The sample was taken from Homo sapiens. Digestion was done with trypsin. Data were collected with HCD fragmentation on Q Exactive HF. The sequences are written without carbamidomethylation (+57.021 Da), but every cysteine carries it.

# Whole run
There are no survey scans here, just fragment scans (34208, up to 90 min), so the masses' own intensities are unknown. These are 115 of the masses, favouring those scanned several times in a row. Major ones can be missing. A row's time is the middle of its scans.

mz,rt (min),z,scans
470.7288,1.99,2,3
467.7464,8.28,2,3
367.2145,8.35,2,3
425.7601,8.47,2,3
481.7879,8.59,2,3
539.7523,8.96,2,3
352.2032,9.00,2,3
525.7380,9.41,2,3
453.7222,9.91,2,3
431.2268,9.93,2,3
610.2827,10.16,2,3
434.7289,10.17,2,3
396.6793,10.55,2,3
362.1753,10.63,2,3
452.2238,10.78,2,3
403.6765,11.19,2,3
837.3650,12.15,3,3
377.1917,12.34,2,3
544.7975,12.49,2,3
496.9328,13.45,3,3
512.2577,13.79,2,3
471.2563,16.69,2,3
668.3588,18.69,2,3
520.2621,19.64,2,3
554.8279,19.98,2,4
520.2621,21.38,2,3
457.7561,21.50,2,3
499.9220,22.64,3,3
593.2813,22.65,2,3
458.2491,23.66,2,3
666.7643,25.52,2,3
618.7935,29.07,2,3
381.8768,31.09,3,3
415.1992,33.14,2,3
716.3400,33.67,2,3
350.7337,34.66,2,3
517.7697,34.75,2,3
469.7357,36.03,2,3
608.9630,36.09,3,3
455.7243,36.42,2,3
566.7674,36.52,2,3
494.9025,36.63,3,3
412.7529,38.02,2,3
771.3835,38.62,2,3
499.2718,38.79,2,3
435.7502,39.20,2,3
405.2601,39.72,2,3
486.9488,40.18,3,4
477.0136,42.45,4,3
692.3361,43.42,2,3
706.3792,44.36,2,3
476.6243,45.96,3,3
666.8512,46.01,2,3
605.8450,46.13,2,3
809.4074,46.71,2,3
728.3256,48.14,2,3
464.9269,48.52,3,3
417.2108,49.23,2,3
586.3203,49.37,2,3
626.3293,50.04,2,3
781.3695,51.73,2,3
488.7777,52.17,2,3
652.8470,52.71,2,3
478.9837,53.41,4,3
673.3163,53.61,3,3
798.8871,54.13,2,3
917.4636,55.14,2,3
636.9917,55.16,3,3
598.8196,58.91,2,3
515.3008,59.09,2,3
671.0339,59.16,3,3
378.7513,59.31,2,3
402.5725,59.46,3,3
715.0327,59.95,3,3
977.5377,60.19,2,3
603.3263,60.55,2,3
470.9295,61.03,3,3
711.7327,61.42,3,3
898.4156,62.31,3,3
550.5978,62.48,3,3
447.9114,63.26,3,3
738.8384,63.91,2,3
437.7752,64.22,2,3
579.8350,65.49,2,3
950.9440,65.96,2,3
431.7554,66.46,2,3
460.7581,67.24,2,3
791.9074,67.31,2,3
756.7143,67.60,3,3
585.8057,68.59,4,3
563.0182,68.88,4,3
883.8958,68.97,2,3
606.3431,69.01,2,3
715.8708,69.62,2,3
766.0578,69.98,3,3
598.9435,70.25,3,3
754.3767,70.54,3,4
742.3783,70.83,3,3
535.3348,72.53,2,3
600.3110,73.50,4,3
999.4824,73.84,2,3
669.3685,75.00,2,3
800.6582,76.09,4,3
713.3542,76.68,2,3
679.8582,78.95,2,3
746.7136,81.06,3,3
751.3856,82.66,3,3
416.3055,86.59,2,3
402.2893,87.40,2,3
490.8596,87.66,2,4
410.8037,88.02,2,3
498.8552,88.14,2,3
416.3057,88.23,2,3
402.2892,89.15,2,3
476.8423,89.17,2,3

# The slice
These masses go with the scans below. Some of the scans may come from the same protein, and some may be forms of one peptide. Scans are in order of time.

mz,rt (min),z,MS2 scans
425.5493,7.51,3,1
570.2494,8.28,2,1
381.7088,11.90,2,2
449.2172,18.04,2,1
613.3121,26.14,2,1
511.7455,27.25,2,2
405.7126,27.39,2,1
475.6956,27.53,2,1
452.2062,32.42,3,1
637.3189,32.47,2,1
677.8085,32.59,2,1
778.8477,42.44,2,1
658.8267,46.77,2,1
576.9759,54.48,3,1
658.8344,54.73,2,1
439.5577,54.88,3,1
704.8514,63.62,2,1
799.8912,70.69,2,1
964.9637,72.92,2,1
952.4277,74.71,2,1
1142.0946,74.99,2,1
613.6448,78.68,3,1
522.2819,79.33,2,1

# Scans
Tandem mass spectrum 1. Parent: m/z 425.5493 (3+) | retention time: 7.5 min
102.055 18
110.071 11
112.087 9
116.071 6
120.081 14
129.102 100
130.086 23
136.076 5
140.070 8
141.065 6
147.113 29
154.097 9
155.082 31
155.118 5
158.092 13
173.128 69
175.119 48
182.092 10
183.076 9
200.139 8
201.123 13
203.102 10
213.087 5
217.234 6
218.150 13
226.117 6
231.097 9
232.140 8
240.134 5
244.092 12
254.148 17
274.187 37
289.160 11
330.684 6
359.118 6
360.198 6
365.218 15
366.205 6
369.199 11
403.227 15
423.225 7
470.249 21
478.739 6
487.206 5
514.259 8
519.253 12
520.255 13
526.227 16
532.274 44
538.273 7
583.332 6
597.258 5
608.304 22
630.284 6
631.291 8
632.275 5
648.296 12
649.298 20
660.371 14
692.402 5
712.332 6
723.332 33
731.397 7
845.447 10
Peak assignments: 175.119 y1 +R; 274.187 y2 +V; 403.227 y3 +E; 532.274 y4 +E; 660.371 y5 +K; 330.684 y5^2; 731.397 y6 +A; 366.205 y6^2; 845.447 y7 +N; 423.225 y7^2; 538.273 y9^2 +TE; 158.092 y1-NH3; 514.259 y4-H2O; 478.739 y8-H2O^2; 182.092 b2-H2O; 183.076 b2-NH3; 526.227 b5-H2O; 597.258 b6-H2O; 102.055 immonium E; 112.087 immonium R-NH3
Candidate sequences:
#1 QATENAKEEVR: 0.99

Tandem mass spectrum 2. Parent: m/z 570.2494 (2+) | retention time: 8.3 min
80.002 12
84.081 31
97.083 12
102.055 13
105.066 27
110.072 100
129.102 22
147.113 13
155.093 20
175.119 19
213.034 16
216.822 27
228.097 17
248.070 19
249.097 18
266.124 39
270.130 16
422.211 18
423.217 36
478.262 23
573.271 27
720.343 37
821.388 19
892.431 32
Peak assignments: 175.119 y1 +R; 573.271 y5; 720.343 y6 +F; 821.388 y7 +T; 892.431 y8 +A; 248.070 b2 +SC; 110.072 immonium H
Candidate sequences:
#1 SCATFSSSHR: 0.99

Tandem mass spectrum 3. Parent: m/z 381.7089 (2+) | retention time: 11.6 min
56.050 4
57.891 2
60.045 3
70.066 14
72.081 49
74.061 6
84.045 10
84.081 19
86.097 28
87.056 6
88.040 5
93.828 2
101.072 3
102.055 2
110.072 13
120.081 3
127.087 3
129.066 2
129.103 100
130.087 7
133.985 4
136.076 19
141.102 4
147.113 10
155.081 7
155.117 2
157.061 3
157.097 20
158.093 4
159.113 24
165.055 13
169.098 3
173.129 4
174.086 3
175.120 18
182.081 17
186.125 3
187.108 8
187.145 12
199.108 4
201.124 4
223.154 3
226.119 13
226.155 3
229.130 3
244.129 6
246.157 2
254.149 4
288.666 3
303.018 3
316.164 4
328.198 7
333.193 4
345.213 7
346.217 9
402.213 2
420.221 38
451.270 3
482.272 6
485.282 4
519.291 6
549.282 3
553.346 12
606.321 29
Peak assignments: 175.120 y1 +R; 246.157 y2 +A; 333.193 y3 +S; 420.221 y4 +S; 519.291 y5 +V; 606.321 y6 +S; 157.097 b2 +GV; 244.129 b3 +S; 158.093 y1-NH3; 229.130 y2-NH3; 316.164 y3-NH3; 402.213 y4-H2O; 226.119 b3-H2O; 129.103 a2; 159.113 internal VS-CO; 169.098 internal VS-H2O; 187.108 internal VS; 60.045 immonium S; 72.081 immonium V
Candidate sequences:
#1 GVSVSSAR: 0.99

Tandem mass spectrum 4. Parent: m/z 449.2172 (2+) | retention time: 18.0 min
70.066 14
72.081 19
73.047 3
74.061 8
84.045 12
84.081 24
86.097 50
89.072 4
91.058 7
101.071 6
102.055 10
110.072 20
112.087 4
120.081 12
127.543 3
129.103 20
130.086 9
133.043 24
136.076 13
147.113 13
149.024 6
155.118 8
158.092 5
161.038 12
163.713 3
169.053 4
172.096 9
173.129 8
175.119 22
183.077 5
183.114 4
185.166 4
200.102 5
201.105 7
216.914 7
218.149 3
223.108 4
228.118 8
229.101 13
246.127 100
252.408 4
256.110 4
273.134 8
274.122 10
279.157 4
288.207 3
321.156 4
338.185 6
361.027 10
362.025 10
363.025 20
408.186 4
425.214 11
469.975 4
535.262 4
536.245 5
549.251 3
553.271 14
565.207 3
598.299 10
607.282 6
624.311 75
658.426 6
Peak assignments: 175.119 y1 +R; 338.185 y2 +Y; 425.214 y3 +S; 553.271 y4 +Q; 624.311 y5 +A; 274.122 b2 +CI; 158.092 y1-NH3; 321.156 y2-NH3; 408.186 y3-NH3; 535.262 y4-H2O; 536.245 y4-NH3; 607.282 y5-NH3; 256.110 b2-H2O; 133.043 a1; 246.127 a2; 200.102 internal AQ; 84.045 immonium Q-NH3; 86.097 immonium L/I; 101.071 immonium Q; 112.087 immonium R-NH3; 136.076 immonium Y
Candidate sequences:
#1 CIAQSYR: 0.99

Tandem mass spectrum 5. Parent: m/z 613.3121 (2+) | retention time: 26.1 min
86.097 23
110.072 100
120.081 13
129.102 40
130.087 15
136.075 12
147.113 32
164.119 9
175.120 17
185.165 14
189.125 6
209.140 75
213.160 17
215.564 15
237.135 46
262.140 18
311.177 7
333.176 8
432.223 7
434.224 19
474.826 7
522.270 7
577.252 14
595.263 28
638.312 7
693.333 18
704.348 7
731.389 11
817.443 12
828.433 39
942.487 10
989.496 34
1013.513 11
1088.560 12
Peak assignments: 147.113 y1 +K; 262.140 y2 +D; 333.176 y3 +A; 434.224 y4 +T; 817.443 y8; 989.496 y10 +GD; 1088.560 y11 +V; 237.135 b2 +HV; 522.270 b5 +GDL; 693.333 b7 +GN; 129.102 y1-H2O; 130.087 y1-NH3; 209.140 a2; 86.097 immonium L/I; 110.072 immonium H
Candidate sequences:
#1 HVGDLGNVTADK: 0.99

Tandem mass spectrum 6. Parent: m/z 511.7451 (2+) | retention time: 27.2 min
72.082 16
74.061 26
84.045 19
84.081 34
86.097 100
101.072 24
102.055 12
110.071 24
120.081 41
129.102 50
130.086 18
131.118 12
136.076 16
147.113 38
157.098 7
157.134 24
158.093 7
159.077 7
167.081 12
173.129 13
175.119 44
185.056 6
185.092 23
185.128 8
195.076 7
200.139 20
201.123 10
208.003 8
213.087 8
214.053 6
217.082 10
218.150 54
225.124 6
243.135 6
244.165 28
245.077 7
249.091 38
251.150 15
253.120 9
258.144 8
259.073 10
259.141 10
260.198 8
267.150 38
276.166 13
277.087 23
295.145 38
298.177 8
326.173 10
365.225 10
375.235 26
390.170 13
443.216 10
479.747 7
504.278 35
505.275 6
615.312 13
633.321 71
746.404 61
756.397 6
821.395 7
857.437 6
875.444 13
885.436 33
Peak assignments: 175.119 y1 +R; 276.166 y2 +T; 375.235 y3 +V; 504.278 y4 +E; 633.321 y5 +E; 746.404 y6 +L; 875.444 y7 +E; 277.087 b2 +M[+15.9949]E; 390.170 b3 +L; 158.093 y1-NH3; 259.141 y2-NH3; 615.312 y5-H2O; 857.437 y7-H2O; 213.087 b2-CH4SO; 259.073 b2-H2O; 326.173 b3-CH4SO; 249.091 a2; 479.747 precursor-CH4SO^2; 72.082 immonium V; 74.061 immonium T; 84.045 immonium E-H2O; 86.097 immonium L/I; 102.055 immonium E
Candidate sequences:
#1 M[+15.9949]ELEEVTR: 0.99

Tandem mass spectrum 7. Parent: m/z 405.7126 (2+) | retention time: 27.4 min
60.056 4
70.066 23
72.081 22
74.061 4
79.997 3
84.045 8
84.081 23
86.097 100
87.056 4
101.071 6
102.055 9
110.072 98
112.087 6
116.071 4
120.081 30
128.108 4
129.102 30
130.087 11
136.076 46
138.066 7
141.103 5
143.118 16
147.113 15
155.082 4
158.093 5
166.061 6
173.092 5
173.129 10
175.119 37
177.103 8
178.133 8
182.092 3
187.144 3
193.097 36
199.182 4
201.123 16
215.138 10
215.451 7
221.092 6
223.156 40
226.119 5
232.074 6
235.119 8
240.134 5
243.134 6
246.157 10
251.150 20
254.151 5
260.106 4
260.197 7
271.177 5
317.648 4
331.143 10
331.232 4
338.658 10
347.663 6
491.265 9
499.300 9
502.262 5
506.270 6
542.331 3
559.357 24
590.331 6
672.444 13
Peak assignments: 147.113 y1 +K; 260.197 y2 +I; 331.232 y3 +A; 491.265 y4 +C; 590.331 y5 +V; 221.092 b2 +GY; 129.102 y1-H2O; 130.087 y1-NH3; 193.097 a2; 331.143 internal VCA; 72.081 immonium V; 84.081 immonium K-NH3; 86.097 immonium L/I; 136.076 immonium Y
Candidate sequences:
#1 GYVCAIK: 0.95

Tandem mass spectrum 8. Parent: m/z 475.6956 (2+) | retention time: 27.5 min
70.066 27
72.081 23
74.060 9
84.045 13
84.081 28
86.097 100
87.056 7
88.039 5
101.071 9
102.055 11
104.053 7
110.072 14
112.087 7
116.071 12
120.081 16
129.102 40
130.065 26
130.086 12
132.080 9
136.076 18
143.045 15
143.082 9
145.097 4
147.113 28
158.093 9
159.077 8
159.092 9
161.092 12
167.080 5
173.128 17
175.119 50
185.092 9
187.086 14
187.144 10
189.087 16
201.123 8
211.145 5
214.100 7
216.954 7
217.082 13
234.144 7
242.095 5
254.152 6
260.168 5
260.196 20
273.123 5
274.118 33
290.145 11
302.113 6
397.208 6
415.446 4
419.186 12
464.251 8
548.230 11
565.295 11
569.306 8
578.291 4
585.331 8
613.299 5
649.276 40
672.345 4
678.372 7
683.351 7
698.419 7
Peak assignments: 175.119 y1 +R; 290.145 y2 +D; 419.186 y3 +E; 548.230 y4 +E; 649.276 y5 +T; 302.113 b2 +DW; 158.093 y1-NH3; 88.039 a1; 274.118 a2; 74.060 immonium T; 84.045 immonium E-H2O; 102.055 immonium E; 112.087 immonium R-NH3; 159.092 immonium W
Candidate sequences:
#1 DWTEEDR: 0.99

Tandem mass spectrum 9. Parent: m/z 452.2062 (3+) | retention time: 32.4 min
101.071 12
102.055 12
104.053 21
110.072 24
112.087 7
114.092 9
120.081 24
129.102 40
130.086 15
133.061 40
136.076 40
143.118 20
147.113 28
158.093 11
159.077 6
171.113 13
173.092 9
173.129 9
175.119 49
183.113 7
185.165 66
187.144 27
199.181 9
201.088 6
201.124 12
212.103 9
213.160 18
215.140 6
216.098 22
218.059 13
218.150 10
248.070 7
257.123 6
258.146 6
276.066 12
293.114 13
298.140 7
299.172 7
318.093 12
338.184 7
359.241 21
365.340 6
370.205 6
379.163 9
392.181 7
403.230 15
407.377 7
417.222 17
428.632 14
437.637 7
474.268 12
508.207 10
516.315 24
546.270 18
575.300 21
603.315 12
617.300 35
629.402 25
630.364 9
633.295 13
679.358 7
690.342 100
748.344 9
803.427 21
Peak assignments: 175.119 y1 +R; 417.222 y3 +QN; 546.270 y4 +E; 617.300 y5 +A; 748.344 y6 +M; 216.098 b2 +SQ; 379.163 b3 +Y; 508.207 b4 +E; 158.093 y1-NH3; 392.181 internal YEV; 101.071 immonium Q; 102.055 immonium E; 104.053 immonium M; 112.087 immonium R-NH3; 136.076 immonium Y
Candidate sequences:
#1 SQYEVMAEQNR: 0.99
Further peaks fit a co-eluting peptide: VLSEDAIR [z=2] - 213.160 b2; 359.241 y3; 474.268 y4; 603.315 y5; 690.342 y6; 803.427 y7

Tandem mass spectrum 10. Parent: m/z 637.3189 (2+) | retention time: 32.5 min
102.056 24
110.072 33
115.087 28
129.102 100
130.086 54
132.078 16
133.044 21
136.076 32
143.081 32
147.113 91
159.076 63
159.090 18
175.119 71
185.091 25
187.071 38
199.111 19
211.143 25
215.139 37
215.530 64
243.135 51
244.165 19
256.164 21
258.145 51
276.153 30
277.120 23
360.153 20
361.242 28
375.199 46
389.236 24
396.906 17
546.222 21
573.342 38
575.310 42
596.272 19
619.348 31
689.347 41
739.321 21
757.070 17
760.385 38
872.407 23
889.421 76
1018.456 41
Peak assignments: 147.113 y1 +K; 276.153 y2 +E; 389.236 y3 +I; 575.310 y5 +GE; 689.347 y6 +N; 760.385 y7 +A; 889.421 y8 +E; 1018.456 y9 +E; 143.081 b2 +AA; 256.164 b3 +L; 129.102 y1-H2O; 130.086 y1-NH3; 258.145 y2-H2O; 872.407 y8-NH3; 739.321 b8-NH3; 115.087 a2; 159.076 internal GE-CO; 187.071 internal GE; 215.139 internal LE-CO; 243.135 internal LE; 102.056 immonium E
Candidate sequences:
#1 AALEEANGEIEK: 0.99

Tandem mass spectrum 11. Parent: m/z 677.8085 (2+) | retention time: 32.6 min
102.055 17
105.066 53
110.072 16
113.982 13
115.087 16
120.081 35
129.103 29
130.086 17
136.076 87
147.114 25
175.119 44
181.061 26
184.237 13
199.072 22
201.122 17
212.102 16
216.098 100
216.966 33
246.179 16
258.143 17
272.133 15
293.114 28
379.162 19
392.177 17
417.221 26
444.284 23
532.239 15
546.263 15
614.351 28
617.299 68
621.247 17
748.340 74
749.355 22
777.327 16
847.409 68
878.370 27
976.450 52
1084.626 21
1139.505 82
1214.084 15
The same neutral mass as scan 9, at another charge and at about the same time. The peaks in common include that scan's b2, b3, y1, y3, y4, y5 and y6.
Peak assignments: 175.119 y1 +R; 417.221 y3 +QN; 546.263 y4 +E; 617.299 y5 +A; 748.340 y6 +M; 847.409 y7 +V; 976.450 y8 +E; 1139.505 y9 +Y; 216.098 b2 +SQ; 379.162 b3 +Y; 272.133 y2-NH3; 199.072 b2-NH3; 293.114 internal YE; 102.055 immonium E; 136.076 immonium Y
Candidate sequences:
#1 SQYEVMAEQNR: 0.99

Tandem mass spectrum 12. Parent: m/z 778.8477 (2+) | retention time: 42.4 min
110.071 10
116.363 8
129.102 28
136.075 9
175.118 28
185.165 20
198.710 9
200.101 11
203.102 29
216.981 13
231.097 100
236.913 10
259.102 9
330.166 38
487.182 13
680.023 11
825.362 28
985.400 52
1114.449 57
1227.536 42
Peak assignments: 175.118 y1 +R; 825.362 y7; 985.400 y8 +C; 1114.449 y9 +E; 1227.536 y10 +I; 231.097 b2 +TE; 330.166 b3 +V; 203.102 a2; 136.075 immonium Y
Candidate sequences:
#1 TEVIECGNYCGVR: 0.99

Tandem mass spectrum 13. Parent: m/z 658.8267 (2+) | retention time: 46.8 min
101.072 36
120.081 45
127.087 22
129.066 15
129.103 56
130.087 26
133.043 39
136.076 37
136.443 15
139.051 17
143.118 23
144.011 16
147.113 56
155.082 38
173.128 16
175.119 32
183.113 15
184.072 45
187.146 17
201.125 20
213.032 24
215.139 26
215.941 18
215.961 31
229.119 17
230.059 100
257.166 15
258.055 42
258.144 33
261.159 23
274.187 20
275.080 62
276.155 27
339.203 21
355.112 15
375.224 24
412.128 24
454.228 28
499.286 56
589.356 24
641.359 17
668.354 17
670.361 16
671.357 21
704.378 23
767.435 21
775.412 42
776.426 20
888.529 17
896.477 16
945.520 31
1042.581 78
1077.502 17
Peak assignments: 147.113 y1 +K; 276.155 y2 +E; 375.224 y3 +V; 589.356 y5 +TI; 704.378 y6 +D; 775.412 y7 +A; 945.520 y9 +GL; 1042.581 y10 +P; 275.080 b2 +CN; 129.103 y1-H2O; 130.087 y1-NH3; 258.144 y2-H2O; 258.055 b2-NH3; 355.112 b3-NH3; 412.128 b4-NH3; 133.043 a1; 339.203 internal PGLA; 454.228 internal PGLAD
Candidate sequences:
#1 CNPGLADTIVEK: 0.99

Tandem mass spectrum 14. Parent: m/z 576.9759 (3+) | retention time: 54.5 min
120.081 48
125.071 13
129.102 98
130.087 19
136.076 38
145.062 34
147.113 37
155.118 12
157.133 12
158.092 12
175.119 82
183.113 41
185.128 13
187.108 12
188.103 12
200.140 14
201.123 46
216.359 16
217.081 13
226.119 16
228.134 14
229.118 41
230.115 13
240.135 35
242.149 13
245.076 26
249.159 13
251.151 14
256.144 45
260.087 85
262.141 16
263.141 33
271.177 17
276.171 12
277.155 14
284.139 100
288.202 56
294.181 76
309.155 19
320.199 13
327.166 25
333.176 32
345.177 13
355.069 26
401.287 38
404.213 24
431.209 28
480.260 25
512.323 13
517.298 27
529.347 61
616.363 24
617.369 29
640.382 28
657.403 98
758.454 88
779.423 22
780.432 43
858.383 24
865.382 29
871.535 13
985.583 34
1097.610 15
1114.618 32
Peak assignments: 175.119 y1 +R; 288.202 y2 +L; 401.287 y3 +L; 529.347 y4 +Q; 657.403 y5 +Q; 758.454 y6 +T; 871.535 y7 +L; 985.583 y8 +N; 1114.618 y9 +E; 229.118 b2 +LD; 858.383 b7; 158.092 y1-NH3; 271.177 y2-NH3; 512.323 y4-NH3; 640.382 y5-NH3; 201.123 a2
Candidate sequences:
#1 LDEEKENLTQQLLR: 0.99

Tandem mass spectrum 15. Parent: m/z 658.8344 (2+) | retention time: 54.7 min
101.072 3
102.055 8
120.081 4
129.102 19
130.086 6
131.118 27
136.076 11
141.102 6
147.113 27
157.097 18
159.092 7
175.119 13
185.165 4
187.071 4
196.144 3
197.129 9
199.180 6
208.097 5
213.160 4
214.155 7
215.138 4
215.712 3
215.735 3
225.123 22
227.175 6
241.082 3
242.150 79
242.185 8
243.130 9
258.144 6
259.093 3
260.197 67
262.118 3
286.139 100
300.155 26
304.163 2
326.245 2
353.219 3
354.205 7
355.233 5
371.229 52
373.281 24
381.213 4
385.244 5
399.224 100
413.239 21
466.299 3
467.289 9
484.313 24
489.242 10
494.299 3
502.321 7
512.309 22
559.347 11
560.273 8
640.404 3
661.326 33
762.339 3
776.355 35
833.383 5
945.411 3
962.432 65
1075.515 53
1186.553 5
Peak assignments: 175.119 y1 +R; 304.163 y2 +E; 489.242 y4 +GQ; 560.273 y5 +A; 661.326 y6 +T; 776.355 y7 +D; 962.432 y8 +W; 1075.515 y9 +I; 242.150 b2 +LQ; 355.233 b3 +I; 945.411 y8-NH3; 1186.553 y10-NH3; 225.123 b2-NH3; 214.155 a2; 101.072 immonium Q; 102.055 immonium E; 159.092 immonium W
Candidate sequences:
#1 LQIWDTAGQER: 0.70
#2 LQLWDTAGQER: 0.30

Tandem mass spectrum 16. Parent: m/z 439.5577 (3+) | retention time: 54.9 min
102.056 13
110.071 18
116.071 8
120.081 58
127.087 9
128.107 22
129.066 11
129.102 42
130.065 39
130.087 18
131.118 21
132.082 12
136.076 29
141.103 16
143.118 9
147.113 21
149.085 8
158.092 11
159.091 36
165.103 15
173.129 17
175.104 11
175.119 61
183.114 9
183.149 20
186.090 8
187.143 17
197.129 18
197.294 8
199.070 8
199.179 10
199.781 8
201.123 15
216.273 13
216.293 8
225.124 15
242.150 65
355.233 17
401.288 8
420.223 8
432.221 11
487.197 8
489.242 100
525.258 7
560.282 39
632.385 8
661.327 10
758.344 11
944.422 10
Peak assignments: 175.119 y1 +R; 432.221 y3 +QE; 489.242 y4 +G; 560.282 y5 +A; 661.327 y6 +T; 242.150 b2 +LQ; 355.233 b3 +I; 158.092 y1-NH3; 758.344 y7-H2O; 944.422 y8-H2O; 225.124 b2-NH3; 129.066 internal AG; 102.056 immonium E; 159.091 immonium W
Candidate sequences:
#1 LQIWDTAGQER: 0.70
#2 LQLWDTAGQER: 0.30

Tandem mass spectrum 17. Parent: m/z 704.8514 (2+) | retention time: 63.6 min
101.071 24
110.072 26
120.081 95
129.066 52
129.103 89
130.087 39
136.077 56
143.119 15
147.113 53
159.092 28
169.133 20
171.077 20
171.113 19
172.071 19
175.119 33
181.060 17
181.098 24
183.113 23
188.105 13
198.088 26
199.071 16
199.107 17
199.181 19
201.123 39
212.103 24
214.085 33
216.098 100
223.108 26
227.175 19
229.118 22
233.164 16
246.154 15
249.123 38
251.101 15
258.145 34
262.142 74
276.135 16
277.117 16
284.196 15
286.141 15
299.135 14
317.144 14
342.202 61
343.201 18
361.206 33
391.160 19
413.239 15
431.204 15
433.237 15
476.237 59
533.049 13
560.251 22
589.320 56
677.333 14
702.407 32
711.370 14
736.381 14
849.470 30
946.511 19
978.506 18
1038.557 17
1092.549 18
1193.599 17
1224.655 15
Peak assignments: 147.113 y1 +K; 262.142 y2 +D; 361.206 y3 +V; 476.237 y4 +D; 589.320 y5 +I; 702.407 y6 +L; 849.470 y7 +F; 978.506 y8 +E; 1092.549 y9 +N; 1193.599 y10 +T; 216.098 b2 +TN; 317.144 b3 +T; 129.103 y1-H2O; 130.087 y1-NH3; 343.201 y3-H2O; 198.088 b2-H2O; 199.071 b2-NH3; 299.135 b3-H2O; 188.105 a2; 342.202 internal LID; 391.160 internal NEF; 120.081 immonium F
Candidate sequences:
#1 TNTNEFLIDVDK: 0.99

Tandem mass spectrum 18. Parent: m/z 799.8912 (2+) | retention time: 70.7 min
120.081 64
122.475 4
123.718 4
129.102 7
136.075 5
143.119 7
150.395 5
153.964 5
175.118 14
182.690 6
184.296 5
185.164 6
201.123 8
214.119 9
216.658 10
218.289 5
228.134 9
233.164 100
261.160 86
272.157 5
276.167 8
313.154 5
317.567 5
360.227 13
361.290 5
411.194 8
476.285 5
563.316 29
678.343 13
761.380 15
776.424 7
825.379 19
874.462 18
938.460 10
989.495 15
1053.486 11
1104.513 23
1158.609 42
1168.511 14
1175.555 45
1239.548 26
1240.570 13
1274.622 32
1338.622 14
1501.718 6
Peak assignments: 175.118 y1 +R; 276.167 y2 +T; 476.285 y4 +SL; 563.316 y5 +S; 678.343 y6 +D; 825.379 y7 +M[+15.9949]; 938.460 y8 +I; 1053.486 y9 +D; 1168.511 y10 +D; 1239.548 y11 +A; 1338.622 y12 +V; 261.160 b2 +FL; 360.227 b3 +V; 761.380 y7-CH4SO; 874.462 y8-CH4SO; 989.495 y9-CH4SO; 1104.513 y10-CH4SO; 1175.555 y11-CH4SO; 1274.622 y12-CH4SO; 233.164 a2; 201.123 internal SL; 120.081 immonium F
Candidate sequences:
#1 FLVADDIM[+15.9949]DSSLTR: 0.99

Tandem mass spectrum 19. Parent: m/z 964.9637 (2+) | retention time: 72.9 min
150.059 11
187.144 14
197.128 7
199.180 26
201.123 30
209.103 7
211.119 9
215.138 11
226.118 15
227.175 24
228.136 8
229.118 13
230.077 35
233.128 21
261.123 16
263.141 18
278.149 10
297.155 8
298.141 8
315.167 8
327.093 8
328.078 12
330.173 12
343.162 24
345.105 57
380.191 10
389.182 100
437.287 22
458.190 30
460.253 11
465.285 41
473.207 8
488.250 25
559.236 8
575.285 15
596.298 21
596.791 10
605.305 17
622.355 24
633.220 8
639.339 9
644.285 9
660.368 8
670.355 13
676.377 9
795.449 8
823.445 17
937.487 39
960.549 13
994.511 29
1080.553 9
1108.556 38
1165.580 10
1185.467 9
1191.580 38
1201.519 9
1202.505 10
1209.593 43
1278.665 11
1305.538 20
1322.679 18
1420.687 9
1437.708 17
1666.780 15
Peak assignments: 150.059 y1 +M; 263.141 y2 +I; 227.175 b2 +II; 465.285 b4 +TH; 676.377 b6 +PN; 823.445 b7 +F; 937.487 b8 +N; 994.511 b9 +G; 1108.556 b10 +N; 1209.593 b11 +T; 605.305 b11^2; 1322.679 b12 +L; 1437.708 b13 +D; 1666.780 b15 +ND; 1191.580 b11-H2O; 596.298 b11-H2O^2; 596.791 b11-NH3^2; 1420.687 b13-NH3; 199.180 a2; 437.287 a4; 795.449 a7; 1080.553 a10; 343.162 internal LDN; 345.105 internal DND; 458.190 internal LDND
Candidate sequences:
#1 IITHPNFNGNTLDNDIM: 0.99

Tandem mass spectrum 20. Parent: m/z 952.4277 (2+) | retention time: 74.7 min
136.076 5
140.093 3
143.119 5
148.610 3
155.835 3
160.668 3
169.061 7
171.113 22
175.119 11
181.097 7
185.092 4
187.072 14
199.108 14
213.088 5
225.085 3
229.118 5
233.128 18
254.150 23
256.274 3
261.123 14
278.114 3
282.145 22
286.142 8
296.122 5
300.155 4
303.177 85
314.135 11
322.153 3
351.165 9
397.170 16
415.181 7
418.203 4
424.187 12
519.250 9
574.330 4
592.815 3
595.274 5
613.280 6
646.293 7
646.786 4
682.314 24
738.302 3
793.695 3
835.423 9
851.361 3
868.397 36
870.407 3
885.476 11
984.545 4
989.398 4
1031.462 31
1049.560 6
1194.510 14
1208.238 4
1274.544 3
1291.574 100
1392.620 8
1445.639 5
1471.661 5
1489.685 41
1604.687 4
Peak assignments: 175.119 y1 +R; 303.177 y2 +Q; 418.203 y3 +D; 519.250 y4 +T; 682.314 y5 +Y; 868.397 y6 +W; 1031.462 y7 +Y; 1194.510 y8 +Y; 1291.574 y9 +P; 646.293 y9^2; 1392.620 y10 +T; 1489.685 y11 +P; 1604.687 y12 +D; 187.072 b2 +EG; 300.155 b3 +I; 415.181 b4 +D; 613.280 b6 +PT; 851.361 y6-NH3; 1274.544 y9-NH3; 1471.661 y11-H2O; 169.061 b2-H2O; 282.145 b3-H2O; 397.170 b4-H2O; 595.274 b6-H2O; 143.119 internal GI-CO; 171.113 internal GI; 181.097 internal PT-H2O; 185.092 internal DP-CO; 199.108 internal PT; 213.088 internal DP; 229.118 internal ID; 233.128 internal PY-CO; 261.123 internal PY; 286.142 internal GID; 296.122 internal DPT-H2O; 314.135 internal DPT; 424.187 internal PYY; 136.076 immonium Y
Candidate sequences:
#1 EGIDPTPYYWYTDQR: 0.99

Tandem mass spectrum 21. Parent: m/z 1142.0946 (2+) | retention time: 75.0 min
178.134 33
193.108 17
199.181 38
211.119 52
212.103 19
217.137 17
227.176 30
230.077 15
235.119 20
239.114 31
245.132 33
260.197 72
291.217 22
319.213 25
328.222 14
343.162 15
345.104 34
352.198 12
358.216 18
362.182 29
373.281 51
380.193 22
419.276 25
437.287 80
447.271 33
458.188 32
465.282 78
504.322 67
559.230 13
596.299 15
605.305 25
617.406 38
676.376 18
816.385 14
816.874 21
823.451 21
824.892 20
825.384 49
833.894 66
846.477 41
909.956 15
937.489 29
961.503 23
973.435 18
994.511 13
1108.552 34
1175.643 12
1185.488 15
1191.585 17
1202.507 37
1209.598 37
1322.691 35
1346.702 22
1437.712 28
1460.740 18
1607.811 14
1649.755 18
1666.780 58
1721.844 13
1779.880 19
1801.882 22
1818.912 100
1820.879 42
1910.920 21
Against scan 19, this peptide measures about 354.26 Da heavier. Shared peaks include that scan's b8, b9, b10, b11, b11^2, b12, b13 and b15. Shifted by that mass: scan 19's y1 to 504.322 (y4 here), y2 to 617.406 (y5 here).
Peak assignments: 260.197 y2 +IK; 373.281 y3 +L; 504.322 y4 +M; 617.406 y5 +I; 846.477 y7 +ND; 961.503 y8 +D; 1175.643 y10 +TL; 1346.702 y12 +GN; 1460.740 y13 +N; 1607.811 y14 +F; 1721.844 y15 +N; 1818.912 y16 +P; 909.956 y16^2; 227.176 b2 +II; 328.222 b3 +T; 465.282 b4 +H; 676.376 b6 +PN; 823.451 b7 +F; 937.489 b8 +N; 994.511 b9 +G; 1108.552 b10 +N; 1209.598 b11 +T; 605.305 b11^2; 1322.691 b12 +L; 1437.712 b13 +D; 1666.780 b15 +ND; 833.894 b15^2; 1779.880 b16 +I; 1910.920 b17 +M; 1801.882 y16-NH3; 447.271 b4-H2O; 1191.585 b11-H2O; 596.299 b11-H2O^2; 1649.755 b15-NH3; 824.892 b15-H2O^2; 825.384 b15-NH3^2; 199.181 a2; 437.287 a4; 211.119 internal TH-CO; 212.103 internal PN; 217.137 internal IM-CO; 230.077 internal DN; 235.119 internal HP; 239.114 internal TH; 245.132 internal IM; 343.162 internal LDN; 345.104 internal DND; 352.198 internal ITH; 358.216 internal IML; 458.188 internal LDND
Candidate sequences:
#1 IITHPNFNGNTLDNDIMLIK: 0.99

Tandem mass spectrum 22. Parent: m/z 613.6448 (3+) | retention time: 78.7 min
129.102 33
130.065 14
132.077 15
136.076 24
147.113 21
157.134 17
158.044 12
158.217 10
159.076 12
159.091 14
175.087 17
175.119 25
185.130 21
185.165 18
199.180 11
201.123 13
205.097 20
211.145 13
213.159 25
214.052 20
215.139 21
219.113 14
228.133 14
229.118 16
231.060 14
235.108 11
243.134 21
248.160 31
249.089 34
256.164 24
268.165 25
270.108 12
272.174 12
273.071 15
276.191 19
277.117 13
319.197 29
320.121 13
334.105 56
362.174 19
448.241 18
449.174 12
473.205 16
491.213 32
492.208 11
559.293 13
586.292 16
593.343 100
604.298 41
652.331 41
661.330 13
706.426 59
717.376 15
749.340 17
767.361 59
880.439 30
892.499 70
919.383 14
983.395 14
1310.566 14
Peak assignments: 147.113 y1 +K; 248.160 y2 +T; 319.197 y3 +A; 448.241 y4 +E; 652.331 y6 +GF; 767.361 y7 +D; 880.439 y8 +L; 249.089 b2 +TM[+15.9949]; 362.174 b3 +L; 491.213 b4 +E; 604.298 b5 +L; 717.376 b6 +L; 129.102 y1-H2O; 749.340 y7-H2O; 473.205 b4-H2O; 586.292 b5-H2O; 320.121 internal DGF
Candidate sequences:
#1 TM[+15.9949]LELLNQLDGFEATK: 0.99

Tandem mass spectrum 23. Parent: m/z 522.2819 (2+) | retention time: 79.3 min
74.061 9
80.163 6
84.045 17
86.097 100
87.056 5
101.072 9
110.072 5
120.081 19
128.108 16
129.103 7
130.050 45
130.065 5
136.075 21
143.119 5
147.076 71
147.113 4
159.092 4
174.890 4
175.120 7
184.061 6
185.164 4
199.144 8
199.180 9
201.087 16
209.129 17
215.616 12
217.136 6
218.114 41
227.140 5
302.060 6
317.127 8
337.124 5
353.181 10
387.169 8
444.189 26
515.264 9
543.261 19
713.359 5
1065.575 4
Peak assignments: 147.076 y1 +Q; 218.114 y2 +A; 227.140 b2 +[+42.0106]-LA; 387.169 b3 +C; 444.189 b4 +G; 543.261 b5 +V; 713.359 b7 +IG; 130.050 y1-NH3; 201.087 y2-NH3; 209.129 b2-H2O; 128.108 a1; 199.144 a2; 515.264 a5; 317.127 internal CGV; 84.045 immonium Q-NH3; 86.097 immonium L/I; 101.072 immonium Q
Candidate sequences:
#1 [+42.0106]-LACGVIGIAQ: 0.85

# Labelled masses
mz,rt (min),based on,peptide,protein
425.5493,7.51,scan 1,QATENAKEEVR,EEF1G
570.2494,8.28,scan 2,SCATFSSSHR,SEC31A
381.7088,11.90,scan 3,GVSVSSAR,KRT19 (or a close relative)
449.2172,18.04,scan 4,CIAQSYR,NARS1
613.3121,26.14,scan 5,HVGDLGNVTADK,SOD1
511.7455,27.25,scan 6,M[+15.9949]ELEEVTR,SPAG1
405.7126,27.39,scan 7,GYVCAIK,SLFN5
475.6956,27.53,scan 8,DWTEEDR,MICALL1
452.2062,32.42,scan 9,SQYEVMAEQNR,KRT19 (or a close relative)
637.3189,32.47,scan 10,AALEEANGEIEK,MLKL
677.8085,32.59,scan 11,SQYEVMAEQNR,KRT19 (or a close relative)
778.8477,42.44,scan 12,TEVIECGNYCGVR,SAMD9
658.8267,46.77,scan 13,CNPGLADTIVEK,PYGB
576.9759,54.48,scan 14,LDEEKENLTQQLLR,PHLDB2
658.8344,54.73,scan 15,LQIWDTAGQER (I or L uncertain),RAB1A (or a close relative)
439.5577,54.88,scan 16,LQIWDTAGQER (I or L uncertain),RAB1A (or a close relative)
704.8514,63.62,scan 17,TNTNEFLIDVDK,F3
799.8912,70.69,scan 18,FLVADDIM[+15.9949]DSSLTR,FDPS
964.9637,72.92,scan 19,IITHPNFNGNTLDNDIM,"Trypsin (P00761) of Sus scrofa, a contaminant"
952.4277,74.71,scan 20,EGIDPTPYYWYTDQR,NARS1
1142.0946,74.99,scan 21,IITHPNFNGNTLDNDIMLIK,"Trypsin (P00761) of Sus scrofa, a contaminant"
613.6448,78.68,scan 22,TM[+15.9949]LELLNQLDGFEATK,PSMC5
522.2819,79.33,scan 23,[+42.0106]-LACGVIGIAQ,SOD1

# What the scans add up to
- Scans 3, 9 and 11: 2 peptides of Keratin, type I cytoskeletal 19 (KRT19, P08727). These scans cover residues 44-51 and 254-264 of its 400 residues.
- Scans 4 and 20: 2 peptides of Asparagine--tRNA ligase, cytoplasmic (NARS1, O43776). These scans cover residues 316-322 and 492-506 of its 548 residues.
- Scans 5 and 23: 2 peptides of Superoxide dismutase [Cu-Zn] (SOD1, P00441). These scans cover residues 81-92 and 145-154 of its 154 residues.
- Scans 19 and 21: 2 peptides of Trypsin (P00761, Sus scrofa), a common contaminant. These scans cover residues 78-97 of its 231 residues.